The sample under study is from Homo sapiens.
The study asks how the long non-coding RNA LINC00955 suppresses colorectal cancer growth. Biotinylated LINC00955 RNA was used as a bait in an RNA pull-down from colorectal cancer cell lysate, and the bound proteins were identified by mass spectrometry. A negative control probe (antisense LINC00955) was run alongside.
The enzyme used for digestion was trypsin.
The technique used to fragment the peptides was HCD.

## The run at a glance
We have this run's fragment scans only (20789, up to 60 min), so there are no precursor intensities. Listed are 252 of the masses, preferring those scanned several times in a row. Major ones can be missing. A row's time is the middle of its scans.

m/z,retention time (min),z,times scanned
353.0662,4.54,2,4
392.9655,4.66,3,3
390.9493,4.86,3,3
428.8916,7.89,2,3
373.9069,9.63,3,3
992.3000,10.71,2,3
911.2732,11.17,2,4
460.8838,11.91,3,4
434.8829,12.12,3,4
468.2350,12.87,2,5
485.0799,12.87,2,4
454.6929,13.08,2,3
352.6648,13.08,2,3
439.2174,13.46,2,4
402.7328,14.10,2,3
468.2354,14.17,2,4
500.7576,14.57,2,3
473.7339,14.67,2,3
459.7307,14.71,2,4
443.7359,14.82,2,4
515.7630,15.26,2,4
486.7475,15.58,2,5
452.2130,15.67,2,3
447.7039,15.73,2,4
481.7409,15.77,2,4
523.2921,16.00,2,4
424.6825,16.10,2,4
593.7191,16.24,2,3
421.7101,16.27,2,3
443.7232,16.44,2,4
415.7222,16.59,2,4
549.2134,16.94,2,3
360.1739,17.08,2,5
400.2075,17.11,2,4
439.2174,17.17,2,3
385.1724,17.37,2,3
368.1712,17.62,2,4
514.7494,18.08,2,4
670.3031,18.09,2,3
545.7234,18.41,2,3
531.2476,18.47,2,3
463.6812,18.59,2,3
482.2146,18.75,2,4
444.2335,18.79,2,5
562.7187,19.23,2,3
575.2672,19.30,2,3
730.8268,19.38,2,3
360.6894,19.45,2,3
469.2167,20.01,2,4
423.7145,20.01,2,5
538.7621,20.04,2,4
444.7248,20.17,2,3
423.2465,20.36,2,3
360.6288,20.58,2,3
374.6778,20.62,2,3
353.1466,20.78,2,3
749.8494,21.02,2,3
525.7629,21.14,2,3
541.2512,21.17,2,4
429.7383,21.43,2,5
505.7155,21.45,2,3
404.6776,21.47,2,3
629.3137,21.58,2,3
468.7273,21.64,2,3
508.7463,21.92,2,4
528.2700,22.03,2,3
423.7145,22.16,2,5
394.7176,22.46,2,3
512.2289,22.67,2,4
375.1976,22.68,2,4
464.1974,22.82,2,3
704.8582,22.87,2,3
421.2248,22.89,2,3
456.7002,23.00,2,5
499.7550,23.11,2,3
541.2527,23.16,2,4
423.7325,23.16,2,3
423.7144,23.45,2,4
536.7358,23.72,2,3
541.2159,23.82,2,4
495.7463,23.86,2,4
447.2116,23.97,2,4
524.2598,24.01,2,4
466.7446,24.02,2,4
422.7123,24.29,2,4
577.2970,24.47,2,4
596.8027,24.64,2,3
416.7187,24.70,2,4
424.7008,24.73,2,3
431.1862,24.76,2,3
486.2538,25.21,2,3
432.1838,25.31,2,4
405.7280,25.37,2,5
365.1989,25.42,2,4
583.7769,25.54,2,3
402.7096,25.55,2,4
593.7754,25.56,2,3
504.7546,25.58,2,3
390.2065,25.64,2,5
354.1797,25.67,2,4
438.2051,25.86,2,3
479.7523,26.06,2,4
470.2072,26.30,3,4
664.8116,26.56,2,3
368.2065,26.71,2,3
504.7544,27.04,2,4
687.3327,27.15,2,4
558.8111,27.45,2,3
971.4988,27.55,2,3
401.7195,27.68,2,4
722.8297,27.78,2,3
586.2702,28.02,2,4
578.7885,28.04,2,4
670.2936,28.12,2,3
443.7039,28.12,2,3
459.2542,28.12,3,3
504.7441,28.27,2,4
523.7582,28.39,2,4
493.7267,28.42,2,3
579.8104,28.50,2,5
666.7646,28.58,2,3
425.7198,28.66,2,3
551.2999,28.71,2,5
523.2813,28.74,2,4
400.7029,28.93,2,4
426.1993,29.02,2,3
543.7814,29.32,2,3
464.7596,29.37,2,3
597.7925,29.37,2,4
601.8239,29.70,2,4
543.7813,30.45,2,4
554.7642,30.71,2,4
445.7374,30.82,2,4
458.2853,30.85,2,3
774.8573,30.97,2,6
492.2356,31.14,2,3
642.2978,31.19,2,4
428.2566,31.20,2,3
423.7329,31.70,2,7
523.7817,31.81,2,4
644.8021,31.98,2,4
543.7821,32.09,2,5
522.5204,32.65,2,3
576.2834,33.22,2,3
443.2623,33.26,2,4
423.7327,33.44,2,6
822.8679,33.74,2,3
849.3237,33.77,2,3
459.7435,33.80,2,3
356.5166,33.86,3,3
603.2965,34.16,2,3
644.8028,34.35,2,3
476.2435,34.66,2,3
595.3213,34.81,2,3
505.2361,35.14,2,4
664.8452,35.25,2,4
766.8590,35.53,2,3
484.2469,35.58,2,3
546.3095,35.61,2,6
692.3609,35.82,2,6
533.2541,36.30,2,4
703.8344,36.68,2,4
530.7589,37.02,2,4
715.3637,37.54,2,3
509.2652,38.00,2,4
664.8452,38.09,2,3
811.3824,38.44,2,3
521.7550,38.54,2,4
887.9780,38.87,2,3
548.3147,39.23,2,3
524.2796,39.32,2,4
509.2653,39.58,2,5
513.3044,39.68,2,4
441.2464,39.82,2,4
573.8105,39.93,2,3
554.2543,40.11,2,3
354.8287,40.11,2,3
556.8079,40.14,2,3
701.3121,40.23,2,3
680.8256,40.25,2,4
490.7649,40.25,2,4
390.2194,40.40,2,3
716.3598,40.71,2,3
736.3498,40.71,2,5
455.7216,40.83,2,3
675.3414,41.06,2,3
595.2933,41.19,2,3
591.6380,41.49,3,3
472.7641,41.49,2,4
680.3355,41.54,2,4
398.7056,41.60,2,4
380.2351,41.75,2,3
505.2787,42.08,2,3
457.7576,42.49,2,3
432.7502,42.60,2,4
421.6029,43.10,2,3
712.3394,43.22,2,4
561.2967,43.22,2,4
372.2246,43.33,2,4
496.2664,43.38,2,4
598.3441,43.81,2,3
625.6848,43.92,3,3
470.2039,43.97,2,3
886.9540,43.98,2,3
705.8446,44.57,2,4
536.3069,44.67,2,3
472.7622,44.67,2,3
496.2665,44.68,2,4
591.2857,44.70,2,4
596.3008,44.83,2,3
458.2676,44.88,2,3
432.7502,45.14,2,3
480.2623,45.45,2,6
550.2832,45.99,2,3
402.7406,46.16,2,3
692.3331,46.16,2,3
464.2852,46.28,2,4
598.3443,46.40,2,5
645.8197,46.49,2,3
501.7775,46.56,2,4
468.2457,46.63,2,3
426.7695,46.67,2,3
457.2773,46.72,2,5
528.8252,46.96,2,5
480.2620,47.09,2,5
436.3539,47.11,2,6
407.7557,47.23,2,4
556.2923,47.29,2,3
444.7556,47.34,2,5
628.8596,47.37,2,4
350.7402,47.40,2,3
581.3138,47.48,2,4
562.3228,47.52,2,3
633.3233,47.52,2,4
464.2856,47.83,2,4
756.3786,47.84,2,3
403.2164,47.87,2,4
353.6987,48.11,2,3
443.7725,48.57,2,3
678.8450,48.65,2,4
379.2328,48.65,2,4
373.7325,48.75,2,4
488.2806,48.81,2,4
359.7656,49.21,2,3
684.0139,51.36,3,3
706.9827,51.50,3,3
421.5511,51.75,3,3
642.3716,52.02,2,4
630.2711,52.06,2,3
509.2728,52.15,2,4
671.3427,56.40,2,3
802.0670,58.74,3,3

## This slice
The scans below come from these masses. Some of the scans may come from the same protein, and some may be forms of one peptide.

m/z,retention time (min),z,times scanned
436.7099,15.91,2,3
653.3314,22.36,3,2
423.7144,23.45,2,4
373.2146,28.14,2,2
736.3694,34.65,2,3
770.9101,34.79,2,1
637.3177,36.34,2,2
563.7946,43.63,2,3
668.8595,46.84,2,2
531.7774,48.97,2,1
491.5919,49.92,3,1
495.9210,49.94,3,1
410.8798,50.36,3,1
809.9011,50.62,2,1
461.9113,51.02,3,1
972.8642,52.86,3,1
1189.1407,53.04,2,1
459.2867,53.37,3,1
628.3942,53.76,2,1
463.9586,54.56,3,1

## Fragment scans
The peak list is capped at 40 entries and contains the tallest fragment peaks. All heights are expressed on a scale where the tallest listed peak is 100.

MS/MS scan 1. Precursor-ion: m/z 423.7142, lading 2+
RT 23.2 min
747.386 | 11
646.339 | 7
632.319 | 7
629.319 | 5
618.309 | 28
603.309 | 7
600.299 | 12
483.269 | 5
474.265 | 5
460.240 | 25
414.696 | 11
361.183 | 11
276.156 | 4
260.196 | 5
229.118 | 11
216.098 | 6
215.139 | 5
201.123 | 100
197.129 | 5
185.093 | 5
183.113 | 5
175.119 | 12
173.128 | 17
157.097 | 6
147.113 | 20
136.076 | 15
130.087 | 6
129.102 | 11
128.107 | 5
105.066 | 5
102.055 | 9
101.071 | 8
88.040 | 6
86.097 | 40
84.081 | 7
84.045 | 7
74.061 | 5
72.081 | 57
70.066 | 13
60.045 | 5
Potential peptides:
* DLGTPSEK: high
From: Cyclin-dependent kinase 11B (CDK11B, P21127)
Assignments: {"imm(S)": 60.045, "imm(P)": 70.066, "imm(T)": 74.061, "imm(E-H2O)": 84.045, "imm(K-NH3)": 84.081, "imm(L/I)": 86.097, "a1": 88.040, "imm(E)": 102.055, "y1-H2O": 129.102, "y1-NH3": 130.087, "y1": 147.113, "internal-PS-CO": 157.097, "internal-PS": 185.093, "a2": 201.123, "b2": 229.118, "y2": 276.156, "y4": 460.240, "y6-H2O": 600.299, "y6": 618.309}

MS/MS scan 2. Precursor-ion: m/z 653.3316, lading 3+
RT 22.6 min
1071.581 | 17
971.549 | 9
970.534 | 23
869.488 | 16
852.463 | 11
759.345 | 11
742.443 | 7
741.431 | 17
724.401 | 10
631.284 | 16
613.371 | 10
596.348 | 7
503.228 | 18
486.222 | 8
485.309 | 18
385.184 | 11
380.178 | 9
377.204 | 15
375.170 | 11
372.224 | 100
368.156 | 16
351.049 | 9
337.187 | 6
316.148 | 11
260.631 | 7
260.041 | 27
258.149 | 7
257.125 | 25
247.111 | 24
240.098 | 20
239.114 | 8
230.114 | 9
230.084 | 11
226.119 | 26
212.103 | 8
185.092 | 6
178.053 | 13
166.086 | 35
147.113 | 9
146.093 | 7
Potential peptides:
* VM[Oxidation]QQQQQTTQQQLPQK: high
From: Splicing factor 3A subunit 1 (SF3A1, Q15459)
Assignments: {"y1": 147.113, "internal-QT-H2O": 212.103, "internal-PQ": 226.119, "internal-QT": 230.114, "b2": 247.111, "internal-QQ": 257.125, "y3": 372.224, "b3": 375.170, "internal-QQQ": 385.184, "y4": 485.309, "b4": 503.228, "y5": 613.371, "b5": 631.284, "y6-NH3": 724.401, "y6": 741.431, "b6": 759.345, "y7-NH3": 852.463, "y7": 869.488, "y8": 970.534, "y9": 1071.581}

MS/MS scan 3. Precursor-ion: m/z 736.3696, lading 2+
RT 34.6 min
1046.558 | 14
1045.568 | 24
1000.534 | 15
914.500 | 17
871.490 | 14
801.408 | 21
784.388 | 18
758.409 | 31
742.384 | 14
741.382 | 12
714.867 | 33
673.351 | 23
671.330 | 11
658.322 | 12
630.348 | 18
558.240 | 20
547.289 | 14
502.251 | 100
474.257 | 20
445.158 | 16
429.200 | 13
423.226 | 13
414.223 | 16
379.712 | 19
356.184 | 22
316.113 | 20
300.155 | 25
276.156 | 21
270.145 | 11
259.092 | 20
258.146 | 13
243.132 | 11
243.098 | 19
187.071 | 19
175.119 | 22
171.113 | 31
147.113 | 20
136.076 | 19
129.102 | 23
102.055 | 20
Potential peptides:
* IGEEEIQK[Carbamyl]PEEK: fairly high
From: Splicing factor 3A subunit 1 (SF3A1, Q15459)
Assignments: {"imm(E)": 102.055, "y1-H2O": 129.102, "y1": 147.113, "b2": 171.113, "internal-GE": 187.071, "internal-EI": 243.132, "y2-H2O": 258.146, "internal-EE": 259.092, "y2": 276.156, "b3": 300.155, "internal-GEE": 316.113, "b4": 429.200, "internal-GEEE": 445.158, "y4": 502.251, "b5": 558.240, "b6": 671.330, "y5": 673.351, "y6-NH3": 784.388, "y6": 801.408, "y7": 914.500}

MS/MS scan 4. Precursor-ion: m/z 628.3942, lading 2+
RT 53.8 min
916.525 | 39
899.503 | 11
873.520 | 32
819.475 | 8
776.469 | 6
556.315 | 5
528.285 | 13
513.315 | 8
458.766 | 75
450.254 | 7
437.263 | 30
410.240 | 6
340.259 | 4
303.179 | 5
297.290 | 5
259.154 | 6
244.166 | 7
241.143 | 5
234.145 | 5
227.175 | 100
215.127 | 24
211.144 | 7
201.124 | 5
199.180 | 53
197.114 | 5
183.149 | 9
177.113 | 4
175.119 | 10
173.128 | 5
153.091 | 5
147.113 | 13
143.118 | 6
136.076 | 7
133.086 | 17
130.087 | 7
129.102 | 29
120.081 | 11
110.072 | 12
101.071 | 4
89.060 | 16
Potential peptides:
* ILIPPK[Carbamyl]GLFSK: fairly high
From: Splicing factor 3A subunit 1 (SF3A1, Q15459)
Assignments: {"imm(F)": 120.081, "y1-H2O": 129.102, "y1-NH3": 130.087, "y1": 147.113, "internal-IP-CO": 183.149, "a2": 199.180, "internal-IP": 211.144, "b2": 227.175, "y2": 234.145, "b3": 340.259, "y7²⁺": 410.240, "y8-NH3²⁺": 450.254, "y8²⁺": 458.766, "y7": 819.475, "y8-NH3": 899.503, "y8": 916.525}

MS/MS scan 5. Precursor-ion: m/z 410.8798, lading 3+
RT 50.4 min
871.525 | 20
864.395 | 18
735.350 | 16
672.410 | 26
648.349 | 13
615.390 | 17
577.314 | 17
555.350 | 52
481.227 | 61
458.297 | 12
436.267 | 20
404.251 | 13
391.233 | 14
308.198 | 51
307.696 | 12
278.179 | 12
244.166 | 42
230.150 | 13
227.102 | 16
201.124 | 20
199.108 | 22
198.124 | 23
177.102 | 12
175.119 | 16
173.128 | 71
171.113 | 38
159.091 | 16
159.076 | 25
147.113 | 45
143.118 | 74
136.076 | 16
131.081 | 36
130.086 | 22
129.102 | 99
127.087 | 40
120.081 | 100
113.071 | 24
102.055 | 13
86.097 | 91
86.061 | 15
Potential peptides:
* GLVPEDDTKEK: high
From: Splicing factor 3A subunit 1 (SF3A1, Q15459)
Assignments: {"imm(L/I)": 86.097, "imm(E)": 102.055, "y1-H2O": 129.102, "y1-NH3": 130.086, "a2": 143.118, "y1": 147.113, "b2": 171.113, "y3": 404.251, "y8²⁺": 481.227, "y6": 735.350, "y7": 864.395}

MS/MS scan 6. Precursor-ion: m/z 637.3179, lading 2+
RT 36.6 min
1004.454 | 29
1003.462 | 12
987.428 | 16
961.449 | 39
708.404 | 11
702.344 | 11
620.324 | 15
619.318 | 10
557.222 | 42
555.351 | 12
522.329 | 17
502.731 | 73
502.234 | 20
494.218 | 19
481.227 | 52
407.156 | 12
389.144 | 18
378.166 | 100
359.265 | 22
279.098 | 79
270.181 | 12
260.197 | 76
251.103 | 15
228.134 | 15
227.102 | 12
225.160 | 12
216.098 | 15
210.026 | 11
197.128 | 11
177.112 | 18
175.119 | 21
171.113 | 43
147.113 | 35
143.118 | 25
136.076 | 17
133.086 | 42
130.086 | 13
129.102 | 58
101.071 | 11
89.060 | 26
Potential peptides: unassigned

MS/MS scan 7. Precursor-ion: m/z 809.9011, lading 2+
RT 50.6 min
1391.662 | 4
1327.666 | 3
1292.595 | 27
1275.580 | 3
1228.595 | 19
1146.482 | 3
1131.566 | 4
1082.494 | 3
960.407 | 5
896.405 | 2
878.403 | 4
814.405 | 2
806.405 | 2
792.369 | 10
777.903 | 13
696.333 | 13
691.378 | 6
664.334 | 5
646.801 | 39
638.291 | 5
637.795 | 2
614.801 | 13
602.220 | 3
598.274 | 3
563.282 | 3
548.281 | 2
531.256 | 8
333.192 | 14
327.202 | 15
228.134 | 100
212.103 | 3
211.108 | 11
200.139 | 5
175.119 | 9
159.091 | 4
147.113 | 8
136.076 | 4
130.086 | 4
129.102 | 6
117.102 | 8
Potential peptides:
* VQVPNM[Oxidation]QDKTEWK: high
From: Splicing factor 3A subunit 1 (SF3A1, Q15459)
Assignments: {"y1-H2O": 129.102, "y1-NH3": 130.086, "y1": 147.113, "imm(W)": 159.091, "a2": 200.139, "b2-NH3": 211.108, "internal-PN": 212.103, "b2": 228.134, "b3": 327.202, "y2": 333.192, "y4": 563.282, "y9²⁺": 598.274, "internal-PNM[Oxidation]QD": 602.220, "y10-CH4SO²⁺": 614.801, "y10-H2O²⁺": 637.795, "y10-NH3²⁺": 638.291, "y10²⁺": 646.801, "y11-CH4SO²⁺": 664.334, "y5": 691.378, "y11²⁺": 696.333, "p-CH4SO²⁺": 777.903, "y6": 806.405, "y10-CH4SO": 1228.595, "y10": 1292.595, "y11-CH4SO": 1327.666, "y11": 1391.662}

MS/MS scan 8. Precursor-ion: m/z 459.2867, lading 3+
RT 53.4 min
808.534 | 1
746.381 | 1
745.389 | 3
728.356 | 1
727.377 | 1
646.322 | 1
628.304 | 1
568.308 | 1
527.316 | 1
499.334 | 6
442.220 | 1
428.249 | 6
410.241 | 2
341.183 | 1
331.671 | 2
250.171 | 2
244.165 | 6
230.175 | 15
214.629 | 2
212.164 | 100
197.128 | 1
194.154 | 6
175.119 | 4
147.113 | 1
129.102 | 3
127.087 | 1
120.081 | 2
Potential peptides: unassigned

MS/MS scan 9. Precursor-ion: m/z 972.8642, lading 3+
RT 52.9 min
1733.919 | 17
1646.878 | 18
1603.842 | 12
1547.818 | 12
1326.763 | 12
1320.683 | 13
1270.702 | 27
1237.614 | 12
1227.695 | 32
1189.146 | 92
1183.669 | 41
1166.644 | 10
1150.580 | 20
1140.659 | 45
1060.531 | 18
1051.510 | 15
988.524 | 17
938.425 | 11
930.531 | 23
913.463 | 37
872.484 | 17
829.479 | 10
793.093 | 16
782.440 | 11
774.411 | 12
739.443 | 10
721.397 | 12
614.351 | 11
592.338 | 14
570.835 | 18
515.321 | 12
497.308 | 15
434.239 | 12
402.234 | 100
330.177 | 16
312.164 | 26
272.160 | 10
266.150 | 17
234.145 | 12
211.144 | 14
Potential peptides:
* ASK[Carbamyl]PLPPAPAPDEYLVSPITGEKIPASK: low
From: Splicing factor 3A subunit 1 (SF3A1, Q15459), if the peptide is right
Assignments: {"internal-PL": 211.144, "y2": 234.145, "internal-PPA": 266.150, "internal-ITG": 272.160, "b3-H2O": 312.164, "b3": 330.177, "y4": 402.234, "internal-PPAPA": 434.239, "y5-H2O": 497.308, "y5": 515.321, "y11²⁺": 570.835, "y12²⁺": 614.351, "y8": 829.479, "y9": 930.531, "y11": 1140.659, "y23²⁺": 1189.146, "y12": 1227.695, "y13": 1326.763}

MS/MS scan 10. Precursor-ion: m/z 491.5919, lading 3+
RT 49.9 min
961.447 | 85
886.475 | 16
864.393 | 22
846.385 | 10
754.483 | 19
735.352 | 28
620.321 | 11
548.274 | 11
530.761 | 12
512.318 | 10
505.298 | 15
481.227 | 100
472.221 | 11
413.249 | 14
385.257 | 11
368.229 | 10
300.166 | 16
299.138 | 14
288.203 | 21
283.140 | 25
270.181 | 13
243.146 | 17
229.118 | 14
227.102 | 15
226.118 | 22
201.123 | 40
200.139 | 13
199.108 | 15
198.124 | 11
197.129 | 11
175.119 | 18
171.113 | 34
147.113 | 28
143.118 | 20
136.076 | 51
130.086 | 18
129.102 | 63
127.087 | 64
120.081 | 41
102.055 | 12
Relative to scan 5, this peptide measures about 242.14 Da heavier. Shared peaks include that scan's y1, y6, y7 and y8²⁺. Moved by the same mass: scan 5's b2 to 413.249 (b4 here).
Potential peptides:
* AK[Carbamyl]GLVPEDDTKEK: medium
* [Carbamyl]-AKGLVPEDDTKEK: very low
Localization is not certain.
From: Splicing factor 3A subunit 1 (SF3A1, Q15459)
Assignments (first sequence): {"imm(E)": 102.055, "y1-H2O": 129.102, "y1-NH3": 130.086, "internal-GL-CO": 143.118, "y1": 147.113, "internal-GL": 171.113, "internal-VP": 197.129, "b4-H2O²⁺": 198.124, "internal-PE-CO": 199.108, "b2-NH3": 226.118, "internal-PE": 227.102, "b2": 243.146, "internal-GLV": 270.181, "b3-NH3": 283.140, "b3": 300.166, "a4": 385.257, "b4": 413.249, "y8-H2O²⁺": 472.221, "y8²⁺": 481.227, "y4": 505.298, "b5": 512.318, "y9²⁺": 530.761, "y5": 620.321, "y6": 735.352, "y7-H2O": 846.385, "y7": 864.393, "y8": 961.447}

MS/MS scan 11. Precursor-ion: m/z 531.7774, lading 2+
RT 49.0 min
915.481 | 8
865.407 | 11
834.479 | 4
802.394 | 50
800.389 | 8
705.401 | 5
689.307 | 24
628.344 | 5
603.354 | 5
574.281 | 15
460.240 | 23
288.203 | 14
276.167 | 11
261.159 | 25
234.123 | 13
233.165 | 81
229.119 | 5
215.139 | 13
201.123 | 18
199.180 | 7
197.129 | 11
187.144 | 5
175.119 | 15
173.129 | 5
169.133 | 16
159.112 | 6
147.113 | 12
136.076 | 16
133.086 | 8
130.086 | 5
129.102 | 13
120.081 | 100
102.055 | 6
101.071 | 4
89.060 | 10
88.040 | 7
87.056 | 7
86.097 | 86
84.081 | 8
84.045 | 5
Potential peptides:
* FLIDNPSEK: high
From: Cleavage and polyadenylation specificity factor subunit 2 (CPSF2, Q9P2I0)
Assignments: {"imm(E-H2O)": 84.045, "imm(K-NH3)": 84.081, "imm(L/I)": 86.097, "imm(N)": 87.056, "imm(D)": 88.040, "imm(E)": 102.055, "imm(F)": 120.081, "y1-H2O": 129.102, "y1-NH3": 130.086, "y1": 147.113, "internal-ID-CO": 201.123, "internal-ID": 229.119, "a2": 233.165, "b2": 261.159, "y4": 460.240, "y5": 574.281, "y6": 689.307, "y7": 802.394, "y8": 915.481}

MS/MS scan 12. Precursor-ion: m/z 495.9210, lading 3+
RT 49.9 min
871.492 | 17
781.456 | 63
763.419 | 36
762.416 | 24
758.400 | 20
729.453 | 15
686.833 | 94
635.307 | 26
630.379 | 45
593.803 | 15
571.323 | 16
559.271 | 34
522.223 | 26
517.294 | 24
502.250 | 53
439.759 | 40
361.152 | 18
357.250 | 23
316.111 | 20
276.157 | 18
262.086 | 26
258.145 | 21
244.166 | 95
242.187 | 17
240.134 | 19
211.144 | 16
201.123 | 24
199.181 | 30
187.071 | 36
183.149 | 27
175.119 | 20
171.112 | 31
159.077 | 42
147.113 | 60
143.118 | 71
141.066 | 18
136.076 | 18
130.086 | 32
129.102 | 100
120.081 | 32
Potential peptides:
* IGEEE[Carbamidomethyl]IQKPEEK: very low
* IGEE[Carbamidomethyl]EIQKPEEK: very low
Localization is not certain.
From: Splicing factor 3A subunit 1 (SF3A1, Q15459), if the peptide is right
Assignments (first sequence): {"y1-H2O": 129.102, "y1-NH3": 130.086, "a2": 143.118, "y1": 147.113, "b2": 171.112, "y2-H2O": 258.145, "y2": 276.157, "internal-GEE": 316.111, "y4": 502.250, "y9²⁺": 593.803, "y11²⁺": 686.833, "y6": 758.400, "y7": 871.492}

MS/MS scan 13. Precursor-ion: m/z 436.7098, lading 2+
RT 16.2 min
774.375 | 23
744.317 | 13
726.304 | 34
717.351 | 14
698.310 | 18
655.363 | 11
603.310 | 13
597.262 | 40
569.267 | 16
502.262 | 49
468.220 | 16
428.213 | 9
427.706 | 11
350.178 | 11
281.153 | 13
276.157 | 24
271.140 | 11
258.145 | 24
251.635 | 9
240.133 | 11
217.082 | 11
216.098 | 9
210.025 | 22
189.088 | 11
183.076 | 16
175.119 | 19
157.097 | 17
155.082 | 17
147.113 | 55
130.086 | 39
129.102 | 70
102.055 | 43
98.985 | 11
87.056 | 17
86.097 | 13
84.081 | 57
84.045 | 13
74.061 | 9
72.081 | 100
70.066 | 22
Potential peptides:
* [Gln->pyro-Glu]-QAEREEK: high
From: Small nuclear ribonucleoprotein-associated proteins B and B' (SNRPB, P14678)
Assignments: {"a1": 84.045, "imm(K-NH3)": 84.081, "imm(E)": 102.055, "y1-H2O": 129.102, "y1-NH3": 130.086, "y1": 147.113, "a2": 155.082, "b2": 183.076, "y2-H2O": 258.145, "y2": 276.157, "y4²⁺": 281.153, "p-H2O²⁺": 427.706, "b4": 468.220, "a5": 569.267, "b5": 597.262, "a6": 698.310, "b6": 726.304}

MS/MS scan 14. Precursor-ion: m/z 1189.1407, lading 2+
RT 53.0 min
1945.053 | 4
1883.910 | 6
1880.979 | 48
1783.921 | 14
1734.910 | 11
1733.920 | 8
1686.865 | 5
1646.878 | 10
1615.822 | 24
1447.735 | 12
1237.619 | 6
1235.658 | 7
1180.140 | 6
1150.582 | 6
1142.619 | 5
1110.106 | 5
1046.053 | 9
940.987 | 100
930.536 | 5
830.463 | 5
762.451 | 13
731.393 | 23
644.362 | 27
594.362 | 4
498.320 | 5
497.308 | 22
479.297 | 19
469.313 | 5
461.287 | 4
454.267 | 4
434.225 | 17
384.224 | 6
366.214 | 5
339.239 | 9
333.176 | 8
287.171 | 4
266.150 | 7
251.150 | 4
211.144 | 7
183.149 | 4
Potential peptides:
* ASKPLPPAPAPDEYLVSPITGEK: high
From: Splicing factor 3A subunit 1 (SF3A1, Q15459)
Assignments: {"internal-PL-CO": 183.149, "internal-PL": 211.144, "internal-PPA": 266.150, "b3": 287.171, "y3": 333.176, "internal-KPL": 339.239, "b4-H2O": 366.214, "b4": 384.224, "y4": 434.225, "a5": 469.313, "b5-H2O": 479.297, "b5": 497.308, "b6": 594.362, "y6": 644.362, "y7": 731.393, "b8": 762.451, "y8": 830.463, "b10": 930.536, "y18²⁺": 940.987, "y20²⁺": 1046.053, "y21²⁺": 1110.106, "b12": 1142.619, "p-H2O²⁺": 1180.140, "y11": 1235.658, "y13": 1447.735, "y15": 1615.822, "b16": 1646.878, "y16": 1686.865, "b17": 1733.920, "b17 iso1": 1734.910, "y17": 1783.921, "y18": 1880.979}

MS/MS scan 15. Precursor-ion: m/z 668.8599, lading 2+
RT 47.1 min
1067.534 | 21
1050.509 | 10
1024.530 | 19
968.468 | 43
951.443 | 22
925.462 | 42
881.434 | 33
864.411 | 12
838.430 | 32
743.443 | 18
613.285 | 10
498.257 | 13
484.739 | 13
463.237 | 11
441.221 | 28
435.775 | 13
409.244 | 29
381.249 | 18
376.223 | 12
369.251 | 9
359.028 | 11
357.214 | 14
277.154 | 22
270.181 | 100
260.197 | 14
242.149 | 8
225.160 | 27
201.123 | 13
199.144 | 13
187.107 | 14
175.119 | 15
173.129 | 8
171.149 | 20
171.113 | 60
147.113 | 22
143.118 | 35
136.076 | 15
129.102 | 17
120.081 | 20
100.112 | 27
Potential peptides:
* GLVVSPK[Carbamyl]DYSTK: fairly high
From: Thioredoxin-like protein 4A (TXNL4A, P83876)
Assignments: {"y1-H2O": 129.102, "imm(Y)": 136.076, "a2": 143.118, "y1": 147.113, "b2": 171.113, "internal-VV-CO": 171.149, "internal-VS": 187.107, "internal-VV": 199.144, "b3": 270.181, "b4": 369.251, "y7²⁺": 441.221, "y8²⁺": 484.739, "y4": 498.257, "y5": 613.285, "y7-NH3": 864.411, "y7": 881.434, "y8-NH3": 951.443, "y8": 968.468, "y9-NH3": 1050.509, "y9": 1067.534}

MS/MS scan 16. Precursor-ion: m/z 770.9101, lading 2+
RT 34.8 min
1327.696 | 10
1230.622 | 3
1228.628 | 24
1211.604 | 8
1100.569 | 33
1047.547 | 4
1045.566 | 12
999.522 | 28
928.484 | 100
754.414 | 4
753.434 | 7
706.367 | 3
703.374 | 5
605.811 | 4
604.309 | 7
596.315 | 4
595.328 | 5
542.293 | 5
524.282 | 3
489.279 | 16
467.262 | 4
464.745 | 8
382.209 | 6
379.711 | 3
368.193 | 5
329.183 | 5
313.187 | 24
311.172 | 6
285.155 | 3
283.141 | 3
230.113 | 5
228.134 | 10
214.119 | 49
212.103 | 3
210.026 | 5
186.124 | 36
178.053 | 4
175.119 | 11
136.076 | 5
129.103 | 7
Potential peptides: not identified

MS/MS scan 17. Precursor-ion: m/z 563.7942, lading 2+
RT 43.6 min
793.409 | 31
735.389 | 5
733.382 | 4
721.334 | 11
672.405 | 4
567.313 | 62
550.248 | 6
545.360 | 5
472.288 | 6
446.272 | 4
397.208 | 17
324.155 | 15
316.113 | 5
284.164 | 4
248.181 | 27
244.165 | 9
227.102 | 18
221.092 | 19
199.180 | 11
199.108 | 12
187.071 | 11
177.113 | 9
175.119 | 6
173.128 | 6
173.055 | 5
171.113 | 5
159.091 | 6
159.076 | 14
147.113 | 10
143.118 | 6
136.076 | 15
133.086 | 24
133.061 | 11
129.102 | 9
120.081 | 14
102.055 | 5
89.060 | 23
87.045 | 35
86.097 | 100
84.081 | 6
Potential peptides:
* YGIPEPPEPK: high
From: RNA-binding protein 10 (RBM10, P98175) (or a close relative)
Assignments: {"imm(K-NH3)": 84.081, "imm(L/I)": 86.097, "imm(E)": 102.055, "y1-H2O": 129.102, "imm(Y)": 136.076, "internal-GI-CO": 143.118, "y1": 147.113, "internal-GI": 171.113, "internal-PE-CO": 199.108, "b2": 221.092, "internal-PE": 227.102, "y2": 244.165, "y5²⁺": 284.164, "internal-PEP": 324.155, "y7²⁺": 397.208, "internal-PEPPE": 550.248, "y5": 567.313, "y7": 793.409}

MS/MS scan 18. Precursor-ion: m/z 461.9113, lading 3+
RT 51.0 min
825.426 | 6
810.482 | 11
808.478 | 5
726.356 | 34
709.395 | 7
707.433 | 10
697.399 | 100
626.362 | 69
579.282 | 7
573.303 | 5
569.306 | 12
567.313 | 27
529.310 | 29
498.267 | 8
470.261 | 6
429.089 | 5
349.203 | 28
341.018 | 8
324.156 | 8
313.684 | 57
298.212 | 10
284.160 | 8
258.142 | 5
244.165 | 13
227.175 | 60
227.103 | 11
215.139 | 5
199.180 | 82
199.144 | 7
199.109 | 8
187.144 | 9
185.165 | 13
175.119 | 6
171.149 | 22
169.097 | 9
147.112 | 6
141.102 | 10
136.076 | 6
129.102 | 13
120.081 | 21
Compared with scan 17, the neutral mass is about 257.14 Da heavier. Shared peaks include scan 17's y1, y2, y5 and y5²⁺.
Potential peptides:
* EKYGIPEPPEPK: fairly high
From: RNA-binding protein 10 (RBM10, P98175) (or a close relative)
Assignments: {"y1-H2O": 129.102, "imm(Y)": 136.076, "y1": 147.112, "y2": 244.165, "b2": 258.142, "y5²⁺": 284.160, "y4": 470.261, "y5": 567.313, "b5-H2O": 573.303}

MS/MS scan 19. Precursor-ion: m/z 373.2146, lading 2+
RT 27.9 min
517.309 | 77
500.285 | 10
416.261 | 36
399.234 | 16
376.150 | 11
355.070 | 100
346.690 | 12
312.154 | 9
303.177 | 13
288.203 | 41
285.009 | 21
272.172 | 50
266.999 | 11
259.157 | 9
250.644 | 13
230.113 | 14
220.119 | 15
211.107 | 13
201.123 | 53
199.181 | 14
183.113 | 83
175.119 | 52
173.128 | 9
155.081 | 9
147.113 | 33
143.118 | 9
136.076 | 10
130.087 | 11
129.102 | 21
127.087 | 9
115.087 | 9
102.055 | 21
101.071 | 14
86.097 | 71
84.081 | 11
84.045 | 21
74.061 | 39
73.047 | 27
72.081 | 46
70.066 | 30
Potential peptides:
* DLTLAGR: medium
* DLTGALR: very low
More than one peptide fits the precursor and some of the fragments.
Assignments (first sequence): {"imm(T)": 74.061, "imm(L/I)": 86.097, "y1": 175.119, "a2": 201.123, "b2-H2O": 211.107, "y5-NH3²⁺": 250.644, "y5²⁺": 259.157, "y3": 303.177, "b3-H2O": 312.154, "y4-NH3": 399.234, "y4": 416.261, "y5-NH3": 500.285, "y5": 517.309}

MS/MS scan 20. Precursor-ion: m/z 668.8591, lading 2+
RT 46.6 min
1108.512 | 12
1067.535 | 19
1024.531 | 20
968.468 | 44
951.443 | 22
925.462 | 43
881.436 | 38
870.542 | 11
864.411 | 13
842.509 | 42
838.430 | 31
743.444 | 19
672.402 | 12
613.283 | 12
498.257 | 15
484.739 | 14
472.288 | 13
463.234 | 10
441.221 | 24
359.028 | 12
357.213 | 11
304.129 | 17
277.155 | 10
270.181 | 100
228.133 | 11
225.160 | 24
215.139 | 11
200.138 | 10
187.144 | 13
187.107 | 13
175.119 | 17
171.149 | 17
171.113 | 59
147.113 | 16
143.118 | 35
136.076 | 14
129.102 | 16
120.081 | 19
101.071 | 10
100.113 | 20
Same precursor as scan 15. Recurring here: scan 15's y1, y4, y5, y7, y7²⁺, y8, y8²⁺ and y9.
Potential peptides:
* GLVVSPK[Carbamyl]DYSTK: fairly high
From: Thioredoxin-like protein 4A (TXNL4A, P83876)
Assignments: {"y1-H2O": 129.102, "imm(Y)": 136.076, "a2": 143.118, "y1": 147.113, "b2": 171.113, "internal-VS": 187.107, "b3": 270.181, "y7²⁺": 441.221, "y8²⁺": 484.739, "y4": 498.257, "y5": 613.283, "y7-NH3": 864.411, "y7": 881.436, "y8-NH3": 951.443, "y8": 968.468, "y9": 1067.535}

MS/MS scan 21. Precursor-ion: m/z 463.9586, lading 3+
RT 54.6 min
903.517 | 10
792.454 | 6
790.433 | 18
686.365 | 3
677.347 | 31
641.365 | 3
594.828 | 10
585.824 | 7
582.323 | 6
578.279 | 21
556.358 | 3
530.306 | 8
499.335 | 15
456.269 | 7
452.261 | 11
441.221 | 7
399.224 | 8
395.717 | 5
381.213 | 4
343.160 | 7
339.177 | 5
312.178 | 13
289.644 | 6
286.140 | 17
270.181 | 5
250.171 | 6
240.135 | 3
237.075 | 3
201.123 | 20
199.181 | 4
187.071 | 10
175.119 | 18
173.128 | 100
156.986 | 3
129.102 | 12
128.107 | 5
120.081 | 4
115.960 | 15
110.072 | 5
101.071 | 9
Potential peptides:
* KGPE[Carbamidomethyl]LPLVPVKR: very low
From: U5 small nuclear ribonucleoprotein 40 kDa protein (SNRNP40, Q96DI7), if the peptide is right
Assignments: {"y1": 175.119, "y4²⁺": 250.171, "y4": 499.335, "b5": 582.323, "b7": 792.454}

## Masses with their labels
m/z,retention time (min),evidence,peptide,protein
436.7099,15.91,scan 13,[Gln->pyro-Glu]-QAEREEK,SNRPB
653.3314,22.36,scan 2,VM[Oxidation]QQQQQTTQQQLPQK,SF3A1
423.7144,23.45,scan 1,DLGTPSEK,CDK11B
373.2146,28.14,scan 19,DLTLAGR (uncertain),-
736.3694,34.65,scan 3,IGEEEIQK[Carbamyl]PEEK,SF3A1
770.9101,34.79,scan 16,unlabelled,-
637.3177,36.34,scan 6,unlabelled,-
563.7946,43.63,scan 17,YGIPEPPEPK,RBM10 (or a close relative)
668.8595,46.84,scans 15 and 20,GLVVSPK[Carbamyl]DYSTK,TXNL4A
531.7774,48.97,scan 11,FLIDNPSEK,CPSF2
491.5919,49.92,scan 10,AK[Carbamyl]GLVPEDDTKEK (site uncertain),SF3A1
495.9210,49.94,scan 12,IGEEE[Carbamidomethyl]IQKPEEK (only a guess),"SF3A1, if the peptide is right"
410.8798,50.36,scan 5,GLVPEDDTKEK,SF3A1
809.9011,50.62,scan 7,VQVPNM[Oxidation]QDKTEWK,SF3A1
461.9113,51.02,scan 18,EKYGIPEPPEPK,RBM10 (or a close relative)
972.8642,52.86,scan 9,ASK[Carbamyl]PLPPAPAPDEYLVSPITGEKIPASK (only a guess),"SF3A1, if the peptide is right"
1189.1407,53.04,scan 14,ASKPLPPAPAPDEYLVSPITGEK,SF3A1
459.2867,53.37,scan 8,unlabelled,-
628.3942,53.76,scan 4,ILIPPK[Carbamyl]GLFSK,SF3A1
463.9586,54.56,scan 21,KGPE[Carbamidomethyl]LPLVPVKR (only a guess),"SNRNP40, if the peptide is right"

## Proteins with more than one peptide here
- Scans 2, 3, 4, 5, 7, 10 and 14: 7 peptides of Splicing factor 3A subunit 1 (SF3A1, Q15459). These scans cover residues 116-131, 218-228, 397-419, 488-499, 532-544 and 709-721 of its 793 residues. Scans 9 and 12 may belong here too.
- Scans 17 and 18: 2 peptides of RNA-binding protein 10 (RBM10, P98175). These scans cover residues 823-834 of its 930 residues. Each could also come from a close relative.